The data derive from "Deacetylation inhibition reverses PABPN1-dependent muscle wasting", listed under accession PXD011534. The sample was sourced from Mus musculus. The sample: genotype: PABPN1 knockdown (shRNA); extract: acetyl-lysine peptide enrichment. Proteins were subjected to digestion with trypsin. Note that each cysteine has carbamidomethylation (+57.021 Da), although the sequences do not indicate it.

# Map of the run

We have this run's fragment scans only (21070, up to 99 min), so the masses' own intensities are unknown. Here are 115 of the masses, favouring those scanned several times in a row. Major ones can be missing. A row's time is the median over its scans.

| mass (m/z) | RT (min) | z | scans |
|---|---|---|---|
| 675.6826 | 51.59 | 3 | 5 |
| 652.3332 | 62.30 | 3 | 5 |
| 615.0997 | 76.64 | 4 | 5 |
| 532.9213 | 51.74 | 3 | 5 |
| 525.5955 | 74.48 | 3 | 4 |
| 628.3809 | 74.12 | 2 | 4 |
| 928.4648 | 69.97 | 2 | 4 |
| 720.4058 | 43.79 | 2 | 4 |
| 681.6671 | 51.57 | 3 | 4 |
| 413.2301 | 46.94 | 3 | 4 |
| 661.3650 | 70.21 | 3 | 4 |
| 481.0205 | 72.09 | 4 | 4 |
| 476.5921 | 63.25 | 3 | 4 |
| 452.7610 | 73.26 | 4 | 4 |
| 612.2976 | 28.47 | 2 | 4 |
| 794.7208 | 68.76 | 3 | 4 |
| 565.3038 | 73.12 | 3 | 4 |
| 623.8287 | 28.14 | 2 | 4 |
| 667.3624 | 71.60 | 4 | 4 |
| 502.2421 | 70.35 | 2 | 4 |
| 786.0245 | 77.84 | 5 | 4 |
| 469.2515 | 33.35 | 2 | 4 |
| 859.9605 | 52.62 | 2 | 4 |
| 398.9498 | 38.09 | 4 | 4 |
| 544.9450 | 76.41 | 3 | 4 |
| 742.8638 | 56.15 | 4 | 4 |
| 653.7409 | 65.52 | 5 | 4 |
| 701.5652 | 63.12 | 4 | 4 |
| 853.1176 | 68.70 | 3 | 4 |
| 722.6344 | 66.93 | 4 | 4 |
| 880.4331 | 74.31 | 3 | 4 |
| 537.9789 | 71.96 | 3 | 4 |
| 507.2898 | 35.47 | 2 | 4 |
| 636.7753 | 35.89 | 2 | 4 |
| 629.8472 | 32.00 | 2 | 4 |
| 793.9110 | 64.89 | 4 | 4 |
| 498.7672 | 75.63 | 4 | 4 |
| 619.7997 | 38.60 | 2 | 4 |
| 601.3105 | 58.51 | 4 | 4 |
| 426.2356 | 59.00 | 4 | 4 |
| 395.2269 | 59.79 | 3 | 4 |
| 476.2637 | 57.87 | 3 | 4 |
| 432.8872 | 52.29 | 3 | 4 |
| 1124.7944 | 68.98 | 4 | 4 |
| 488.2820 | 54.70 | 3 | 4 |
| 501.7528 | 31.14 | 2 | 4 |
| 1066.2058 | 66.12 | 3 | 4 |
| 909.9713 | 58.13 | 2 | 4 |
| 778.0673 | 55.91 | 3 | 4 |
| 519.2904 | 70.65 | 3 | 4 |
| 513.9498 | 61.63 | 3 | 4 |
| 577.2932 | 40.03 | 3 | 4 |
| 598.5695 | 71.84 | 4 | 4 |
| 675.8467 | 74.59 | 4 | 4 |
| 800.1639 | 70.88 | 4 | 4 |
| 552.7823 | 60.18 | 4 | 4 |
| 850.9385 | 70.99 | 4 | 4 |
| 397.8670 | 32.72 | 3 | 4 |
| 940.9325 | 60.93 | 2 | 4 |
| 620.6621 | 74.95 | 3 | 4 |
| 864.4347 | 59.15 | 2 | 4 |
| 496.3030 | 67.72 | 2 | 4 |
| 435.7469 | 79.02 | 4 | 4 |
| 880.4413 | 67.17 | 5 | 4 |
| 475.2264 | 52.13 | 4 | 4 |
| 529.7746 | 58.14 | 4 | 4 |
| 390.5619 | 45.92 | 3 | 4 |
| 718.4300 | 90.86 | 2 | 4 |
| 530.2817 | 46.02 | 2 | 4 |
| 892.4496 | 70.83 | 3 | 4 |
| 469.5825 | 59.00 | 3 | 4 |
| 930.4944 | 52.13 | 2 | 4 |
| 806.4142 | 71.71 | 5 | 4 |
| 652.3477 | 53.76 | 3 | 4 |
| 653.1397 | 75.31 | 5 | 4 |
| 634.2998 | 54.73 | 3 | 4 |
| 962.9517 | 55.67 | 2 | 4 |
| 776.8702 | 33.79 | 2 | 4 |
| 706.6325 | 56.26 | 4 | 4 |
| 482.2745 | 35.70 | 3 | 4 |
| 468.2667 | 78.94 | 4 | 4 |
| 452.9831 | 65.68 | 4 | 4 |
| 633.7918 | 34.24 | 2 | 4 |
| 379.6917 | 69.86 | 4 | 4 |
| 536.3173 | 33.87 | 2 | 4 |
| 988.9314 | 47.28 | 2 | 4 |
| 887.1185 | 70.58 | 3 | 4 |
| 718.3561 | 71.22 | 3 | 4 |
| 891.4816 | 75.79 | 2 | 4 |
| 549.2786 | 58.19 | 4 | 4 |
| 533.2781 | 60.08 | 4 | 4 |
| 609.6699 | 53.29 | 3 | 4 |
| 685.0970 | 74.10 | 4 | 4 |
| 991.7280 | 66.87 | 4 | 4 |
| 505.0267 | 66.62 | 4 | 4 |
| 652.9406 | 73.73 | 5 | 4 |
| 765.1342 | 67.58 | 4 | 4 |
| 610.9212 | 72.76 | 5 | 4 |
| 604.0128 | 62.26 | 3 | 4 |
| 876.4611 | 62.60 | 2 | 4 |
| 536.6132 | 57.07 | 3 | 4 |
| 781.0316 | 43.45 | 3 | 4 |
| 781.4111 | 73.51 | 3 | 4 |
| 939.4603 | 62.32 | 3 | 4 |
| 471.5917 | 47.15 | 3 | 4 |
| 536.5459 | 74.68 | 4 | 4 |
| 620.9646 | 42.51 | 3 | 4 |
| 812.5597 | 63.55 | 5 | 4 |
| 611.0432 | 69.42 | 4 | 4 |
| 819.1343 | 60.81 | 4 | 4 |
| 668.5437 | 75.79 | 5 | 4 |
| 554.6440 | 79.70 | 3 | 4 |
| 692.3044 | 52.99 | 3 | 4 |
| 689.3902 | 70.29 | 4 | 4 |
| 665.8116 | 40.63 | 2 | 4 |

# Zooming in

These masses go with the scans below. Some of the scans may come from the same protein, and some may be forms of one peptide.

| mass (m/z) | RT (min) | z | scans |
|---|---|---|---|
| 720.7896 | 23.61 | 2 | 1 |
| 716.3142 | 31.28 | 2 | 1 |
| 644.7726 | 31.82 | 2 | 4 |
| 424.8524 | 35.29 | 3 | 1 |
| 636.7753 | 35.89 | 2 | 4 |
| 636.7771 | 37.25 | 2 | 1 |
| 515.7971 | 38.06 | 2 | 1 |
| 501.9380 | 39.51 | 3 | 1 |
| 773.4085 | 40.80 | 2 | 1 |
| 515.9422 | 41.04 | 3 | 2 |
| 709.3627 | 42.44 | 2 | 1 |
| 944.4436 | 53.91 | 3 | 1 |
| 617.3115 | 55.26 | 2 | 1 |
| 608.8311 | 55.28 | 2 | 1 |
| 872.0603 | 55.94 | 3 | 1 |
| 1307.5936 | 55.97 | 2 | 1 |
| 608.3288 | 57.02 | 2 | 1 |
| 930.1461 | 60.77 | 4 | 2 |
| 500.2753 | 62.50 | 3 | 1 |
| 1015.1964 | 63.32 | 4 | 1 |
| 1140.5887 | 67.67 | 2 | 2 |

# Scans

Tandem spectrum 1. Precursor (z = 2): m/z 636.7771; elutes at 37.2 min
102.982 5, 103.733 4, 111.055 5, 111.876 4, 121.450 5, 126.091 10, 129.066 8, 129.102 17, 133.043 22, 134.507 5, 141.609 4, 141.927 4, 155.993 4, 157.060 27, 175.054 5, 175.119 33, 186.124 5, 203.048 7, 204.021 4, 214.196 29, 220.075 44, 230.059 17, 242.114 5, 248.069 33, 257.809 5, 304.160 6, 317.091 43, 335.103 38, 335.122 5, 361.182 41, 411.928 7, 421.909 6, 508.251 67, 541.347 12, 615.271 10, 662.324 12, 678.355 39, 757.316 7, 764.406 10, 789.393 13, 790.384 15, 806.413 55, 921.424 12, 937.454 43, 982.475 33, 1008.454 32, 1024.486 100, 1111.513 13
Identified fragments:
126.091,immonium K(ac)-NH3
133.043,a(1)
175.119,y(1)
220.075,a(2)
230.059,b(2)-H2O
248.069,b(2)
304.160,y(2)
317.091,b(3)-H2O
335.103,b(3)
361.182,y(3)
508.251,y(4)
678.355,y(5)
789.393,y(6)-NH3
806.413,y(6)
937.454,y(7)
1024.486,y(8)
1111.513,y(9)
Match: CSSMQK[Acetyl]FGER as its M+1 isotope - 0.99

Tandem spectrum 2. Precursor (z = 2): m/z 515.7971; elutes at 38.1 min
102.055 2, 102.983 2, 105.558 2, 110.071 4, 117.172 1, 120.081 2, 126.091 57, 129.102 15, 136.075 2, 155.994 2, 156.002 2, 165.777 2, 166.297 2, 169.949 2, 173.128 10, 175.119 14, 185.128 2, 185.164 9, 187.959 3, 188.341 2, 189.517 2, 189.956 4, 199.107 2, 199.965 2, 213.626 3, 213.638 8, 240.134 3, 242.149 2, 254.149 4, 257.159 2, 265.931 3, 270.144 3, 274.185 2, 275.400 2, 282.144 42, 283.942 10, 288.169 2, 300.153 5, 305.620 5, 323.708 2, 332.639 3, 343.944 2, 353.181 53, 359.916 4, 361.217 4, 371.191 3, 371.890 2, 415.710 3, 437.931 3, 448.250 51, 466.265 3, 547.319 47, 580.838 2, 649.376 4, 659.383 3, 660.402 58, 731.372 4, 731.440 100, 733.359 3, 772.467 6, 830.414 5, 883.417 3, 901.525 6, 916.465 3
Identified fragments:
102.055,a(1)
126.091,immonium K(ac)-NH3
175.119,y(1)
185.128,int AL
242.149,int K[Acetyl]A
257.159,y(2)-NH3
274.185,y(2)
282.144,b(2)-H2O
300.153,b(2)
353.181,b(3)-H2O
361.217,y(3)
371.191,b(3)
448.250,y(4)
466.265,b(4)-H2O
547.319,y(5)
660.402,y(6)
731.440,y(7)
Match: EK[Acetyl]ALVSSVR - 0.99

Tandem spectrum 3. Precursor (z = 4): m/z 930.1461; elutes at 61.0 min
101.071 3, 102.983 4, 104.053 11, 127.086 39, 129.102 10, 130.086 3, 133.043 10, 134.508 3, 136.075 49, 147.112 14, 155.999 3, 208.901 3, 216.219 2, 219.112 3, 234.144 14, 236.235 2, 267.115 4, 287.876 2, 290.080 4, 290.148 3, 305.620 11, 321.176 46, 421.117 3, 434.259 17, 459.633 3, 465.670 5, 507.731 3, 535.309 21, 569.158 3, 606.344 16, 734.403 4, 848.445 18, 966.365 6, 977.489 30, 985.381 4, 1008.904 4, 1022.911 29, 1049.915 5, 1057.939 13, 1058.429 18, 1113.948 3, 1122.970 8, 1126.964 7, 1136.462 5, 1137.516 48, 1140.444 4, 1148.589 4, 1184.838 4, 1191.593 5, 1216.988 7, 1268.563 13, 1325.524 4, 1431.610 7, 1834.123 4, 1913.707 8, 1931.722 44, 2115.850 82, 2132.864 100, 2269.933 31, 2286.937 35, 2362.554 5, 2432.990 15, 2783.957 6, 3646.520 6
Identified fragments:
101.071,immonium Q
104.053,immonium M
129.102,y(1)-H2O
130.086,y(1)-NH3
133.043,immonium C(cam)
136.075,immonium Y
147.112,y(1)
234.144,y(2)
290.080,b(2)
321.176,y(3)
421.117,int MCE
434.259,y(4)
535.309,y(5)
569.158,b(4)-H2O
606.344,y(6)
734.403,y(7)
848.445,y(8)
966.365,b(16)++
977.489,y(9)
985.381,b(8)
1022.911,b(17)++
1049.915,b(18)-NH3++
1058.429,b(18)++
1137.516,y(10)
1268.563,y(11)
1431.610,y(12)
1913.707,b(16)-H2O
1931.722,b(16)
2115.850,b(18)
Match: ECCHGDLLECADDRAELAK[Acetyl]YMCENQATISSK as its M+1 isotope - 0.99

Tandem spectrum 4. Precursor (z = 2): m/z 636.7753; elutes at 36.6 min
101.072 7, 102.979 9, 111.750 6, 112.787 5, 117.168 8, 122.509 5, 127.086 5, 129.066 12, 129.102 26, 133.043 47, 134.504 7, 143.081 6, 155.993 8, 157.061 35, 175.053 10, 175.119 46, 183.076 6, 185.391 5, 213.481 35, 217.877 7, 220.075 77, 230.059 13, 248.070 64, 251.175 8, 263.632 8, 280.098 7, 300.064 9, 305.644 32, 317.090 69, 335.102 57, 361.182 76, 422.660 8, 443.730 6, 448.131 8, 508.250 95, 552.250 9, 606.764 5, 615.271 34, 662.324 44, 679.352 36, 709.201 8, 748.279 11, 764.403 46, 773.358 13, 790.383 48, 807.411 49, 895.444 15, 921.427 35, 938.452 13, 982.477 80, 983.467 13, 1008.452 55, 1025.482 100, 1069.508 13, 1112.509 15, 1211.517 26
Identified fragments:
101.072,immonium Q
133.043,a(1)
175.119,y(1)
220.075,a(2)
230.059,b(2)-H2O
248.070,b(2)
317.090,b(3)-H2O
335.102,b(3)
361.182,y(3)
448.131,b(4)-H2O
508.250,y(4)
662.324,y(5)-NH3
679.352,y(5)
748.279,b(6)-NH3
790.383,y(6)-NH3
807.411,y(6)
921.427,y(7)-NH3
938.452,y(7)
1008.452,y(8)-NH3
1025.482,y(8)
1112.509,y(9)
Match: CSSMQK[Carbamyl]FGER - 0.90

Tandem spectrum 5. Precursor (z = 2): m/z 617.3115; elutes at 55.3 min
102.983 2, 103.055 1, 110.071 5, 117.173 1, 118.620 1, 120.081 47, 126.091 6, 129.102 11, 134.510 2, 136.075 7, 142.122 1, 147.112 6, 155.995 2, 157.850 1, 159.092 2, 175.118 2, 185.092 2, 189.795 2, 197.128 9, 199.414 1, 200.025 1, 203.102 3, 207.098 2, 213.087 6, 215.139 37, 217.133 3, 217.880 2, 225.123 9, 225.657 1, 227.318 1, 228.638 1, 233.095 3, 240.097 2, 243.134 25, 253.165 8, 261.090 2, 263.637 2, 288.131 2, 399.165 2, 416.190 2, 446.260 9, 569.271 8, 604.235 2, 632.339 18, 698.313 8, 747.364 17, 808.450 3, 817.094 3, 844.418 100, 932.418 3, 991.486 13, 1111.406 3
Identified fragments:
120.081,immonium F
126.091,immonium K(ac)-NH3
129.102,y(1)-H2O
147.112,y(1)
159.092,immonium W
185.092,int PD-CO
213.087,int PD
215.139,a(2)
225.123,b(2)-H2O
243.134,b(2)
399.165,int PDW
446.260,y(3)
569.271,int PDWK[Acetyl]
632.339,y(4)
698.313,int PDWK[Acetyl]E
747.364,y(5)
844.418,y(6)
991.486,y(7)
Match: ELFPDWK[Acetyl]EK - 0.99

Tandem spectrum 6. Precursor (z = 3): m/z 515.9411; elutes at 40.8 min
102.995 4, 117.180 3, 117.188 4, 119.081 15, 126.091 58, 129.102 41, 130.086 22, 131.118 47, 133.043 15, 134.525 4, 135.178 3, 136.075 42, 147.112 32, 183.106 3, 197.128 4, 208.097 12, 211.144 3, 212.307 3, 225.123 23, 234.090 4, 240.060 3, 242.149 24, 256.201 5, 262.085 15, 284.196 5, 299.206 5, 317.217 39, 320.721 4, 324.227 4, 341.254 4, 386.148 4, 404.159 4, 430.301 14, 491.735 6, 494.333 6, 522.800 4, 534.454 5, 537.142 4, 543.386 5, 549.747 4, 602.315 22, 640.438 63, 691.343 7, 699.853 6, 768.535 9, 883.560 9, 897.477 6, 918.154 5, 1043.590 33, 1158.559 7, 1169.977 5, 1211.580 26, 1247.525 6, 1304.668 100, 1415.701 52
Identified fragments:
126.091,immonium K(ac)-NH3
129.102,y(1)-H2O
130.086,y(1)-NH3
133.043,immonium C(cam)
147.112,y(1)
211.144,int PL
225.123,b(2)-NH3
234.090,int TC-CO
242.149,b(2)
256.201,int LK[Acetyl]-CO
262.085,int TC
284.196,int LK[Acetyl]
299.206,y(2)-H2O
317.217,y(2)
320.721,y(5)++
324.227,int PLL
404.159,int CDK
430.301,y(3)
494.333,int PLLK[Acetyl]
537.142,int TCCD
543.386,y(4)
602.315,y(9)++
640.438,y(5)
768.535,y(6)
883.560,y(7)
1043.590,y(8)
1211.580,b(10)-H2O
1304.668,y(10)
1415.701,y(11)-NH3
Match: LQTCCDKPLLK[Acetyl]K - 0.99

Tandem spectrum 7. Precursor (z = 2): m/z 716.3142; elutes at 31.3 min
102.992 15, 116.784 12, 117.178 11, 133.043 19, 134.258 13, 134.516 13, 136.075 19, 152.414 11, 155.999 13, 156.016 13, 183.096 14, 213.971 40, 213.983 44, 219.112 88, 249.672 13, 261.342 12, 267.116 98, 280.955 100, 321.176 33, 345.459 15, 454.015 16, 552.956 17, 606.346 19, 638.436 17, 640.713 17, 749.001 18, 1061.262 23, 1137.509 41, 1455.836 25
Identified fragments:
133.043,immonium C(cam)
136.075,immonium Y
267.116,a(2)
321.176,y(3)
606.346,y(6)
1137.509,y(10)
Match: YMCENQATISSK - 0.90

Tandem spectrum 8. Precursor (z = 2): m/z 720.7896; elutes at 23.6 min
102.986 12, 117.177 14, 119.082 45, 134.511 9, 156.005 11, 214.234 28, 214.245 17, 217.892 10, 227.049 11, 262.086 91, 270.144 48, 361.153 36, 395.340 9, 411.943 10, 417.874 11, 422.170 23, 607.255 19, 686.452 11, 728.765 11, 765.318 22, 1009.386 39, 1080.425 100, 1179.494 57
Identified fragments:
262.086,b(2)
361.153,b(3)
422.170,y(3)
607.255,y(5)
765.318,y(7)
1009.386,y(9)
1080.425,y(10)
1179.494,y(11)
Match: TCVADESAANCDK - 0.99

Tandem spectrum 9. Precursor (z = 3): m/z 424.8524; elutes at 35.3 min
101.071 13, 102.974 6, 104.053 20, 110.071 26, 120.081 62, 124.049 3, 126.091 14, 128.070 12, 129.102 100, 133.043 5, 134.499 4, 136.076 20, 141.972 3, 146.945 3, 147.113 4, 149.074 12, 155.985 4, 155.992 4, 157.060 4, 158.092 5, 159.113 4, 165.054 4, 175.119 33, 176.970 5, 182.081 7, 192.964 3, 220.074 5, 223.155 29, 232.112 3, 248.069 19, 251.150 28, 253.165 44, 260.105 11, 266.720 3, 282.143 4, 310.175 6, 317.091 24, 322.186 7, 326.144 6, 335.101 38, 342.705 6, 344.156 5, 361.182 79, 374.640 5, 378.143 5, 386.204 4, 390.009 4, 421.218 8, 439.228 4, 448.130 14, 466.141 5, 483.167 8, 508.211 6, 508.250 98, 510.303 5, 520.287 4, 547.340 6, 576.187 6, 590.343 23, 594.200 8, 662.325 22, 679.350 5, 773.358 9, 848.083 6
Identified fragments:
101.071,immonium Q
104.053,immonium M
120.081,immonium F
126.091,immonium K(ac)-NH3
133.043,a(1)
158.092,y(1)-NH3
175.119,y(1)
220.074,a(2)
232.112,int MQ-CO
248.069,b(2)
260.105,int MQ
317.091,b(3)-H2O
335.101,b(3)
344.156,y(3)-NH3
361.182,y(3)
448.130,b(4)-H2O
466.141,b(4)
508.250,y(4)
576.187,b(5)-H2O
594.200,b(5)
Match: CSSMQK[Acetyl]FGER as its M+1 isotope - 0.99

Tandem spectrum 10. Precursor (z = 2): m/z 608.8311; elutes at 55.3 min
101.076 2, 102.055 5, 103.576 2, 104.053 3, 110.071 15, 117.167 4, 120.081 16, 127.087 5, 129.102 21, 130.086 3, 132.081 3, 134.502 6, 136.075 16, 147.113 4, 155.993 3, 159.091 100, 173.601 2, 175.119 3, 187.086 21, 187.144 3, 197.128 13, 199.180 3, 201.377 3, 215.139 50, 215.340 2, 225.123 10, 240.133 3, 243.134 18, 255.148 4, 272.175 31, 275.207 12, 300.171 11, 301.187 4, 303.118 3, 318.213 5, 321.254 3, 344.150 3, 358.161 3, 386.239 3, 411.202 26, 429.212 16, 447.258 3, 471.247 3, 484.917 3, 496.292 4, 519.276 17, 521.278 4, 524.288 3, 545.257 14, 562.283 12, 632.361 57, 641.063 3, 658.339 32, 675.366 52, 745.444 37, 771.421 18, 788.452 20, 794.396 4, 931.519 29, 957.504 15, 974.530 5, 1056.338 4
Identified fragments:
102.055,a(1)
129.102,y(1)-H2O
130.086,y(1)-NH3
147.113,y(1)
159.091,immonium W
215.139,a(2)
225.123,b(2)-H2O
243.134,b(2)
272.175,int LW-CO
300.171,int LW
301.187,y(2)-NH3
318.213,y(2)
358.161,int IDE
411.202,b(3)-H2O
429.212,b(3)
447.258,y(3)
471.247,int IIDE
524.288,b(4)-H2O
545.257,y(4)-NH3
562.283,y(4)
658.339,y(5)-NH3
675.366,y(5)
771.421,y(6)-NH3
788.452,y(6)
957.504,y(7)-NH3
974.530,y(7)
Match: ELWIIDEK[Carbamyl]K - 0.90

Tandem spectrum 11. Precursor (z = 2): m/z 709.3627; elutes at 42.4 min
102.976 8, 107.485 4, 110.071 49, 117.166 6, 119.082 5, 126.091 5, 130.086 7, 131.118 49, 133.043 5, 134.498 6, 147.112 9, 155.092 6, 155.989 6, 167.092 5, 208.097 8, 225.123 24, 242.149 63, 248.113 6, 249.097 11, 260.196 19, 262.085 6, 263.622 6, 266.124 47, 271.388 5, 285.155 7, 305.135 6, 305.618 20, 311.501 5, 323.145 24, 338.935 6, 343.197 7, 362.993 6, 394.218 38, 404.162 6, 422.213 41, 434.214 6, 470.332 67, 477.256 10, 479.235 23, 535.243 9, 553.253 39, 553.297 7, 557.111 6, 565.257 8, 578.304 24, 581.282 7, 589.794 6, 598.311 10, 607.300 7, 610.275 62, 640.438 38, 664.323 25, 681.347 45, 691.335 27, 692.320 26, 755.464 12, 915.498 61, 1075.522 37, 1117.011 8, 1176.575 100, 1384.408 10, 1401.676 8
Against scan 6, the neutral mass is about 128.09 Da lighter. Shared peaks include that scan's b(2) and y(1). Moved by the same mass: scan 6's y(6) to 640.438 (y(5) here), y(7) to 755.464 (y(6) here), y(8) to 915.498 (y(7) here), y(10) to 1176.575 (y(9) here).
Identified fragments:
126.091,immonium K(ac)-NH3
130.086,y(1)-NH3
133.043,immonium C(cam)
147.112,y(1)
225.123,b(2)-NH3
242.149,b(2)
260.196,y(2)
343.197,b(3)
470.332,y(4)
640.438,y(5)
755.464,y(6)
915.498,y(7)
1075.522,y(8)
1176.575,y(9)
Match: LQTCCDK[Acetyl]PLLK - 0.99

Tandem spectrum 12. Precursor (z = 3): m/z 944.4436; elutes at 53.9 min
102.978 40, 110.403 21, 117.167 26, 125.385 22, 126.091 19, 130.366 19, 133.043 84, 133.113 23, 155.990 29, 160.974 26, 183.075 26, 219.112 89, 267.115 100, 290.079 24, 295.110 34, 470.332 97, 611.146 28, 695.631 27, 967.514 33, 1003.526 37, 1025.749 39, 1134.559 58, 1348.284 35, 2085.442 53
Identified fragments:
126.091,immonium K(ac)-NH3
133.043,immonium C(cam)
267.115,a(2)
295.110,b(2)
470.332,y(4)
967.514,y(16)++
1134.559,y(9)
Match: YMCENQATISSK[Acetyl]LQTCCDKPLLK as its M+1 isotope - 0.55

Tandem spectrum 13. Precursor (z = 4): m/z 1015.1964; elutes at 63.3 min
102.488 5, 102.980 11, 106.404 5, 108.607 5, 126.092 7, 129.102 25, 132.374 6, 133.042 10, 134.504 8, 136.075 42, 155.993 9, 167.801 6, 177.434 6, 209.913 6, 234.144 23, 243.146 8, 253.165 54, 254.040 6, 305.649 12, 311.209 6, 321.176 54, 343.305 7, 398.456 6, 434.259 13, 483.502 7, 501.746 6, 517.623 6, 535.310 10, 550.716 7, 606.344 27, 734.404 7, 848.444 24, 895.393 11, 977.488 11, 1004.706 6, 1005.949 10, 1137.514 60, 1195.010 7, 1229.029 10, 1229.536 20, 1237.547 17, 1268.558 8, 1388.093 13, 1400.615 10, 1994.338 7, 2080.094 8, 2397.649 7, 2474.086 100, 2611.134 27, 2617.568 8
Against scan 7, this peptide measures about 2626.14 Da heavier. The peaks in common include that scan's y(3), y(6) and y(10).
Identified fragments:
126.092,immonium K(ac)-NH3
129.102,y(1)-H2O
133.042,immonium C(cam)
136.075,immonium Y
234.144,y(2)
321.176,y(3)
434.259,y(4)
535.310,y(5)
550.716,b(9)++
606.344,y(6)
734.404,y(7)
848.444,y(8)
977.488,y(9)
1137.514,y(10)
1229.029,b(21)++
1229.536,b(21)++ iso1
1268.558,y(11)
Match: VNKECCHGDLLECADDRAELAK[Acetyl]YMCENQATISSK - 0.90

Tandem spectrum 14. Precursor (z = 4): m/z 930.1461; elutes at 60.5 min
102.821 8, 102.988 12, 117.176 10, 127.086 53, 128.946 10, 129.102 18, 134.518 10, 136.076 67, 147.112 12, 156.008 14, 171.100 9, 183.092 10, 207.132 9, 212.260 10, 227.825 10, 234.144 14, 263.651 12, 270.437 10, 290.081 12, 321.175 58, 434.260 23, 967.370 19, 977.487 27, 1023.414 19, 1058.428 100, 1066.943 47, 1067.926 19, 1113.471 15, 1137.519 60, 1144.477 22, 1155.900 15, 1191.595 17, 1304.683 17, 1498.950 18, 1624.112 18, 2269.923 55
Identified fragments:
129.102,y(1)-H2O
136.076,immonium Y
147.112,y(1)
234.144,y(2)
290.081,b(2)
321.175,y(3)
434.260,y(4)
967.370,b(8)-H2O
977.487,y(9)
1058.428,b(18)++
1137.519,y(10)
Match: ECCHGDLLECADDRAELAK[Acetyl]YMCENQATISSK as its M+1 isotope - 0.90

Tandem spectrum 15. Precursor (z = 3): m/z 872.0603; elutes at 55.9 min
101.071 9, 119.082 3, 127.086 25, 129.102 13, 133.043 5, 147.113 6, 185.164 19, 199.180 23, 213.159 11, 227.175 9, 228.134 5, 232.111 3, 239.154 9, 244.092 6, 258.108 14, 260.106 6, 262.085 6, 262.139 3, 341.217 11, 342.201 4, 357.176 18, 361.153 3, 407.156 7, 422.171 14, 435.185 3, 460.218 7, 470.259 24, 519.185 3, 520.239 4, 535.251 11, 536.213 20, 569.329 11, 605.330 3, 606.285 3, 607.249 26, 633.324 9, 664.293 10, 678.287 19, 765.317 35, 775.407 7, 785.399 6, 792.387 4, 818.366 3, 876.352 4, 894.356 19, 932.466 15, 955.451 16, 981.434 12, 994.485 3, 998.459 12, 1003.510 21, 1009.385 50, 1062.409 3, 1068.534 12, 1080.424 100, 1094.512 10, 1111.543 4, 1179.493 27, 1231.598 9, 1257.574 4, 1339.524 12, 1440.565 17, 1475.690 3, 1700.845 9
Identified fragments:
101.071,immonium Q
129.102,y(1)-H2O
133.043,immonium C(cam)
147.113,y(1)
185.164,a(2)
213.159,b(2)
228.134,int VQ
232.111,int CV-CO
258.108,int QE
260.106,int CV
262.085,int TC
262.139,y(2)
341.217,b(3)
357.176,int VQE
361.153,int TCV
422.171,y(3)
435.185,int TDFA
470.259,b(4)
519.185,y(4)-NH3
536.213,y(4)
569.329,b(5)
607.249,y(5)
678.287,y(6)
765.317,y(7)
785.399,b(7)
876.352,y(8)-H2O
894.356,y(8)
932.466,b(8)
1003.510,b(9)
1009.385,y(9)
1062.409,y(10)-H2O
1080.424,y(10)
1179.493,y(11)
1339.524,y(12)
1440.565,y(13)
Match: LVQEVTDFAK[Acetyl]TCVADESAANCDK as its M+1 isotope - 0.99

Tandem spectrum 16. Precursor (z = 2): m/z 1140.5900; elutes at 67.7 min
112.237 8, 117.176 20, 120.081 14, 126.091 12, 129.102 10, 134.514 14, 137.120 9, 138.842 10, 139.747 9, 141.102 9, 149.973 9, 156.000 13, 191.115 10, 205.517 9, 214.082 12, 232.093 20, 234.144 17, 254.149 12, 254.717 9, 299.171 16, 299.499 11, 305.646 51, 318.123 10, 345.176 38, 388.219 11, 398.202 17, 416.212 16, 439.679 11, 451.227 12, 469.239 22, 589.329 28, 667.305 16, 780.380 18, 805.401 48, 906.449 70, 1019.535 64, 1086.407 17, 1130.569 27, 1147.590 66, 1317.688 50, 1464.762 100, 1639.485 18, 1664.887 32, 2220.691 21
Identified fragments:
120.081,immonium F
126.091,immonium K(ac)-NH3
129.102,y(1)-H2O
214.082,b(3)-H2O
232.093,b(3)
234.144,y(2)
299.171,int K[Acetyl]Q
345.176,b(4)
388.219,a(5)
398.202,b(5)-H2O
416.212,b(5)
469.239,b(6)-H2O
589.329,y(5)
805.401,y(7)
906.449,y(8)
1019.535,y(9)
1130.569,y(10)-NH3
1147.590,y(10)
1317.688,y(11)
1464.762,y(12)
1664.887,y(14)
Match: SGSLAAESIFK[Acetyl]QLTSENLQSK - 0.99

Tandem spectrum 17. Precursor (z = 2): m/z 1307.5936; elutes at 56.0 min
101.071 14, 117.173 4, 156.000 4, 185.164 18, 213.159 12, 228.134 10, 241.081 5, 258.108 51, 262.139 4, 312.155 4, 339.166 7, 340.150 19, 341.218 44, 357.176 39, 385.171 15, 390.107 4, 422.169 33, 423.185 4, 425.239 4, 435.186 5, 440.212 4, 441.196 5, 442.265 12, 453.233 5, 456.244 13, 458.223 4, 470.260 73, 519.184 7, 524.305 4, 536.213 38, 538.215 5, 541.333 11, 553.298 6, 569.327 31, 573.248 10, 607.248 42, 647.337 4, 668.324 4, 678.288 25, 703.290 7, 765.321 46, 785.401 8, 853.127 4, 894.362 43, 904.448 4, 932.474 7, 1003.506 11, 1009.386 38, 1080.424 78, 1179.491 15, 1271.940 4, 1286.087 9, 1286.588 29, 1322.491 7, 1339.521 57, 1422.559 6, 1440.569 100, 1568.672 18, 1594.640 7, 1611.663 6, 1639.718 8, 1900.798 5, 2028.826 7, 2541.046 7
Identified fragments:
101.071,immonium Q
185.164,a(2)
213.159,b(2)
228.134,int VQ
258.108,int QE
262.139,y(2)
339.166,int VQE-H2O
341.218,b(3)
357.176,int VQE
390.107,int NCD
422.169,y(3)
435.186,int TDFA
442.265,a(4)
453.233,b(4)-NH3
456.244,int VQEV
458.223,int QEVT
470.260,b(4)
519.184,y(4)-NH3
536.213,y(4)
541.333,a(5)
569.327,b(5)
607.248,y(5)
678.288,y(6)
765.321,y(7)
785.401,b(7)
894.362,y(8)
932.474,b(8)
1003.506,b(9)
1009.386,y(9)
1080.424,y(10)
1179.491,y(11)
1322.491,y(12)-NH3
1339.521,y(12)
1422.559,y(13)-H2O
1440.569,y(13)
Match: LVQEVTDFAK[Acetyl]TCVADESAANCDK as its M+1 isotope - 0.99

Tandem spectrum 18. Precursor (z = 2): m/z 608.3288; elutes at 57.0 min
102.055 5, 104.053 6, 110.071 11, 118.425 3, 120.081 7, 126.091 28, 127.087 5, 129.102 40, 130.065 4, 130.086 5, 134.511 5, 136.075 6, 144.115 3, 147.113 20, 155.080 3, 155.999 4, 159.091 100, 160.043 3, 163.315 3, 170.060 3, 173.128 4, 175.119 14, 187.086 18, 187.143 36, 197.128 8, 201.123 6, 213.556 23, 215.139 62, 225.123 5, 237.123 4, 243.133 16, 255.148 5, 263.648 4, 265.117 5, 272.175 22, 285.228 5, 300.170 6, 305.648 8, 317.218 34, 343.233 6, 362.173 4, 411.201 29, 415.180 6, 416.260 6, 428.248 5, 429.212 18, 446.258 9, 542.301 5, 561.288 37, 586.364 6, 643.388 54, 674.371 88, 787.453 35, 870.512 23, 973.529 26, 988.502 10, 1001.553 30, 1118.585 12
Against scan 10, this peptide measures about 1.00 Da lighter. The peaks in common include that scan's b(2), b(3) and y(1). Moved by the same mass: scan 10's y(3) to 446.258, y(4) to 561.288, y(5) to 674.371, y(6) to 787.453, y(7) to 973.529.
Identified fragments:
102.055,a(1)
126.091,immonium K(ac)-NH3
129.102,y(1)-H2O
130.086,y(1)-NH3
147.113,y(1)
159.091,immonium W
215.139,a(2)
225.123,b(2)-H2O
243.133,b(2)
272.175,int LW-CO
300.170,int LW
317.218,y(2)
411.201,b(3)-H2O
415.180,int DEK[Acetyl]
428.248,y(3)-H2O
429.212,b(3)
446.258,y(3)
542.301,b(4)
561.288,y(4)
674.371,y(5)
787.453,y(6)
973.529,y(7)
Match: ELWIIDEK[Acetyl]K - 0.90

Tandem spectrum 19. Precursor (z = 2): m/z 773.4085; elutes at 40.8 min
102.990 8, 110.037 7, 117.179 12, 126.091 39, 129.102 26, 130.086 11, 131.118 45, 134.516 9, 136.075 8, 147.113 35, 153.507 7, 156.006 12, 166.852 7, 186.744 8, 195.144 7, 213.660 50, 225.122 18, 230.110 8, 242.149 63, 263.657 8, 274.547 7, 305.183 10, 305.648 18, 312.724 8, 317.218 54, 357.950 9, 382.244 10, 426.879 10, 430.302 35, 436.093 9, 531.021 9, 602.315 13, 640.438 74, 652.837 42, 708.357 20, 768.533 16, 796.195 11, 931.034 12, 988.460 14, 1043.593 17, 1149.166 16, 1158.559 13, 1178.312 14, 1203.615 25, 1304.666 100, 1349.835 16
The same neutral mass as scan 6, at another charge and at about the same time. Shared peaks include that scan's y(1), y(2), y(3), y(5), y(6), y(8), y(9)++ and y(10).
Identified fragments:
126.091,immonium K(ac)-NH3
129.102,y(1)-H2O
130.086,y(1)-NH3
147.113,y(1)
225.122,b(2)-NH3
242.149,b(2)
317.218,y(2)
430.302,y(3)
436.093,int CCD
602.315,y(9)++
640.438,y(5)
652.837,y(10)++
708.357,y(11)-NH3++
768.533,y(6)
1043.593,y(8)
1203.615,y(9)
1304.666,y(10)
Match: LQTCCDKPLLK[Acetyl]K - 0.99

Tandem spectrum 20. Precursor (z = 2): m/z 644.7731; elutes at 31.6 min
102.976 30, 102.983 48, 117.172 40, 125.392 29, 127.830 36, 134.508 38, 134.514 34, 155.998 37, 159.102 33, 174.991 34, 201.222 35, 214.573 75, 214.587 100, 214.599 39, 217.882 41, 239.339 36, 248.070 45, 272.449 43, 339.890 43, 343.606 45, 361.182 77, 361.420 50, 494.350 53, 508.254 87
Identified fragments:
248.070,b(2)
361.182,y(3)
508.254,y(4)
Match: CSSM[Oxidation]QK[Acetyl]FGER as its M+1 isotope - 0.35

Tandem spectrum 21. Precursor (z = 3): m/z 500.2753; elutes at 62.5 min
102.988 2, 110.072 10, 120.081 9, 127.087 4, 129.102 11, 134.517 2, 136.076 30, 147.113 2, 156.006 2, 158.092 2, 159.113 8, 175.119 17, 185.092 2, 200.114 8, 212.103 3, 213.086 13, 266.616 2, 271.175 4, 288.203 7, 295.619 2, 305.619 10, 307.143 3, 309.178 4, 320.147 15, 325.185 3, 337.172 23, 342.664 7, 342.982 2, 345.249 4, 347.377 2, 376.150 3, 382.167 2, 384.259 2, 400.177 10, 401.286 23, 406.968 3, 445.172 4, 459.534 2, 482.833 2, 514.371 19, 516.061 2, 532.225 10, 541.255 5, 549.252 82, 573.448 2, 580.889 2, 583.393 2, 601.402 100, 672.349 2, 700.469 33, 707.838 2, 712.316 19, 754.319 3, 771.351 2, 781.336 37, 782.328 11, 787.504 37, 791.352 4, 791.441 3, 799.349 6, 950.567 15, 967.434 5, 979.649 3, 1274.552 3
Identified fragments:
110.072,immonium H
136.076,immonium Y
158.092,y(1)-NH3
175.119,y(1)
185.092,int PD-CO
200.114,b(1)
213.086,int PD
266.616,b(4)-NH3++
271.175,y(2)-NH3
288.203,y(2)
309.178,a(2)
320.147,b(2)-NH3
337.172,b(2)
376.150,int PDY
384.259,y(3)-NH3
400.177,b(6)++
401.286,y(3)
514.371,y(4)
532.225,b(4)-NH3
541.255,b(9)-NH3++
549.252,b(4)
583.393,y(5)-H2O
601.402,y(5)
700.469,y(6)
712.316,b(5)
771.351,a(6)
781.336,b(6)-H2O
787.504,y(7)
799.349,b(6)
950.567,y(8)
967.434,b(8)-H2O
Match: [Carbamyl]-RHPDYSVSLLLR - 0.90

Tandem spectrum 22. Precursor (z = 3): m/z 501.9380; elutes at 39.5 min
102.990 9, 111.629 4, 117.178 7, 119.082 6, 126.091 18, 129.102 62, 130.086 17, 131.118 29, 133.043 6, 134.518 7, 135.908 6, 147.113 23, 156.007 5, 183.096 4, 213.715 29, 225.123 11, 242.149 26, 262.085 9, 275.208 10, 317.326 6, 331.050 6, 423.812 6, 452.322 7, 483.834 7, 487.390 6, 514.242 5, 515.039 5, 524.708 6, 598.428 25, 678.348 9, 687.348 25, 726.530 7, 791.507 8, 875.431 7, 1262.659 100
Against scan 6, the neutral mass is about 42.01 Da lighter. The peaks in common include scan 6's b(2) and y(1). Shifted by that mass: that scan's y(2) to 275.208, y(5) to 598.428, y(6) to 726.530, y(10) to 1262.659.
Identified fragments:
129.102,y(1)-H2O
130.086,y(1)-NH3
133.043,immonium C(cam)
147.113,y(1)
225.123,b(2)-NH3
242.149,b(2)
262.085,int TC
275.208,y(2)
452.322,int KPLL
598.428,y(5)
687.348,y(11)-NH3++
726.530,y(6)
1262.659,y(10)
Match: LQTCCDKPLLKK - 0.90

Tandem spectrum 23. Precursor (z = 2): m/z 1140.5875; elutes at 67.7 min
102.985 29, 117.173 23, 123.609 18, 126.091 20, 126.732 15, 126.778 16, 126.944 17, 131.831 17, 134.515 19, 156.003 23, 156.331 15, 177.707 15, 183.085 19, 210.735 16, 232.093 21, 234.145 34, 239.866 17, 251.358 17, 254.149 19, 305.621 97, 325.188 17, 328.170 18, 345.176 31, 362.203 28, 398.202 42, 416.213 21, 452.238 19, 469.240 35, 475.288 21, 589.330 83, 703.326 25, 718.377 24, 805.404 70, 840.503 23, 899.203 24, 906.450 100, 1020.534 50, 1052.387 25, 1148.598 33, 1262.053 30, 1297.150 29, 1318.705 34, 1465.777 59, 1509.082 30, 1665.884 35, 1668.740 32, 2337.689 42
The same precursor as scan 16 and at about the same time. Recurring here: scan 16's b(3), b(4), b(5), y(2), y(5), y(7) and y(8).
Identified fragments:
126.091,immonium K(ac)-NH3
232.093,b(3)
234.145,y(2)
345.176,b(4)
362.203,y(3)
398.202,b(5)-H2O
416.213,b(5)
469.240,b(6)-H2O
475.288,y(4)
589.330,y(5)
703.326,b(8)
718.377,y(6)
805.404,y(7)
906.450,y(8)
Match: SGSLAAESIFK[Acetyl]QLTSENLQSK - 0.99

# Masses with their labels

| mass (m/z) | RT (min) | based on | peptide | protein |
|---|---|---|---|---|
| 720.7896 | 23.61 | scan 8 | TCVADESAANCDK | Alb |
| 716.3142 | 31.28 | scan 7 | YMCENQATISSK | Alb |
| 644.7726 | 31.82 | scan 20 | CSSM[Oxidation]QK[Acetyl]FGER as its M+1 isotope (only a guess) | Alb, if the peptide is right |
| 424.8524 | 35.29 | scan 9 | CSSMQK[Acetyl]FGER as its M+1 isotope | Alb |
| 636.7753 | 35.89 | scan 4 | CSSMQK[Carbamyl]FGER | Alb |
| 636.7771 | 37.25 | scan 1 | CSSMQK[Acetyl]FGER as its M+1 isotope | Alb |
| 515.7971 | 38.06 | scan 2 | EK[Acetyl]ALVSSVR | Alb |
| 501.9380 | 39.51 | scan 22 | LQTCCDKPLLKK | Alb |
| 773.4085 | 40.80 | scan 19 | LQTCCDKPLLK[Acetyl]K | Alb |
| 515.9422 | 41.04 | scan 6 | LQTCCDKPLLK[Acetyl]K | Alb |
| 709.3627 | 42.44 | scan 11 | LQTCCDK[Acetyl]PLLK | Alb |
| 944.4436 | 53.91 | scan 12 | YMCENQATISSK[Acetyl]LQTCCDKPLLK as its M+1 isotope (uncertain) | Alb, if the peptide is right |
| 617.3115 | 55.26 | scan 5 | ELFPDWK[Acetyl]EK | Etfdh |
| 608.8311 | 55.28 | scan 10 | ELWIIDEK[Carbamyl]K | Etfdh |
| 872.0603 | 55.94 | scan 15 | LVQEVTDFAK[Acetyl]TCVADESAANCDK as its M+1 isotope | Alb |
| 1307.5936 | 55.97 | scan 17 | LVQEVTDFAK[Acetyl]TCVADESAANCDK as its M+1 isotope | Alb |
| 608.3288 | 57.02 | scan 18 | ELWIIDEK[Acetyl]K | Etfdh |
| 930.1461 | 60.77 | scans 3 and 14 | ECCHGDLLECADDRAELAK[Acetyl]YMCENQATISSK as its M+1 isotope | Alb |
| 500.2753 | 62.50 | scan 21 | [Carbamyl]-RHPDYSVSLLLR | Alb |
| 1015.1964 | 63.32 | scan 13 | VNKECCHGDLLECADDRAELAK[Acetyl]YMCENQATISSK | Alb |
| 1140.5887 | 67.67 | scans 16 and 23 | SGSLAAESIFK[Acetyl]QLTSENLQSK | Etfdh |

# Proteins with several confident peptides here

- Scans 1, 2, 3, 4, 6, 7, 8, 9, 11, 13, 14, 15, 17, 19, 21 and 22: 10 peptides of Albumin (Alb, P07724). These scans cover residues 66-88, 211-219, 224-233, 265-310 and 361-372 of its 608 residues. Scans 12 and 20 may belong here too.
- Scans 5, 10, 16, 18 and 23: 3 peptides of Electron transfer flavoprotein-ubiquinone oxidoreductase, mitochondrial (Etfdh, Q921G7). These scans cover residues 125-133, 276-284 and 405-425 of its 616 residues.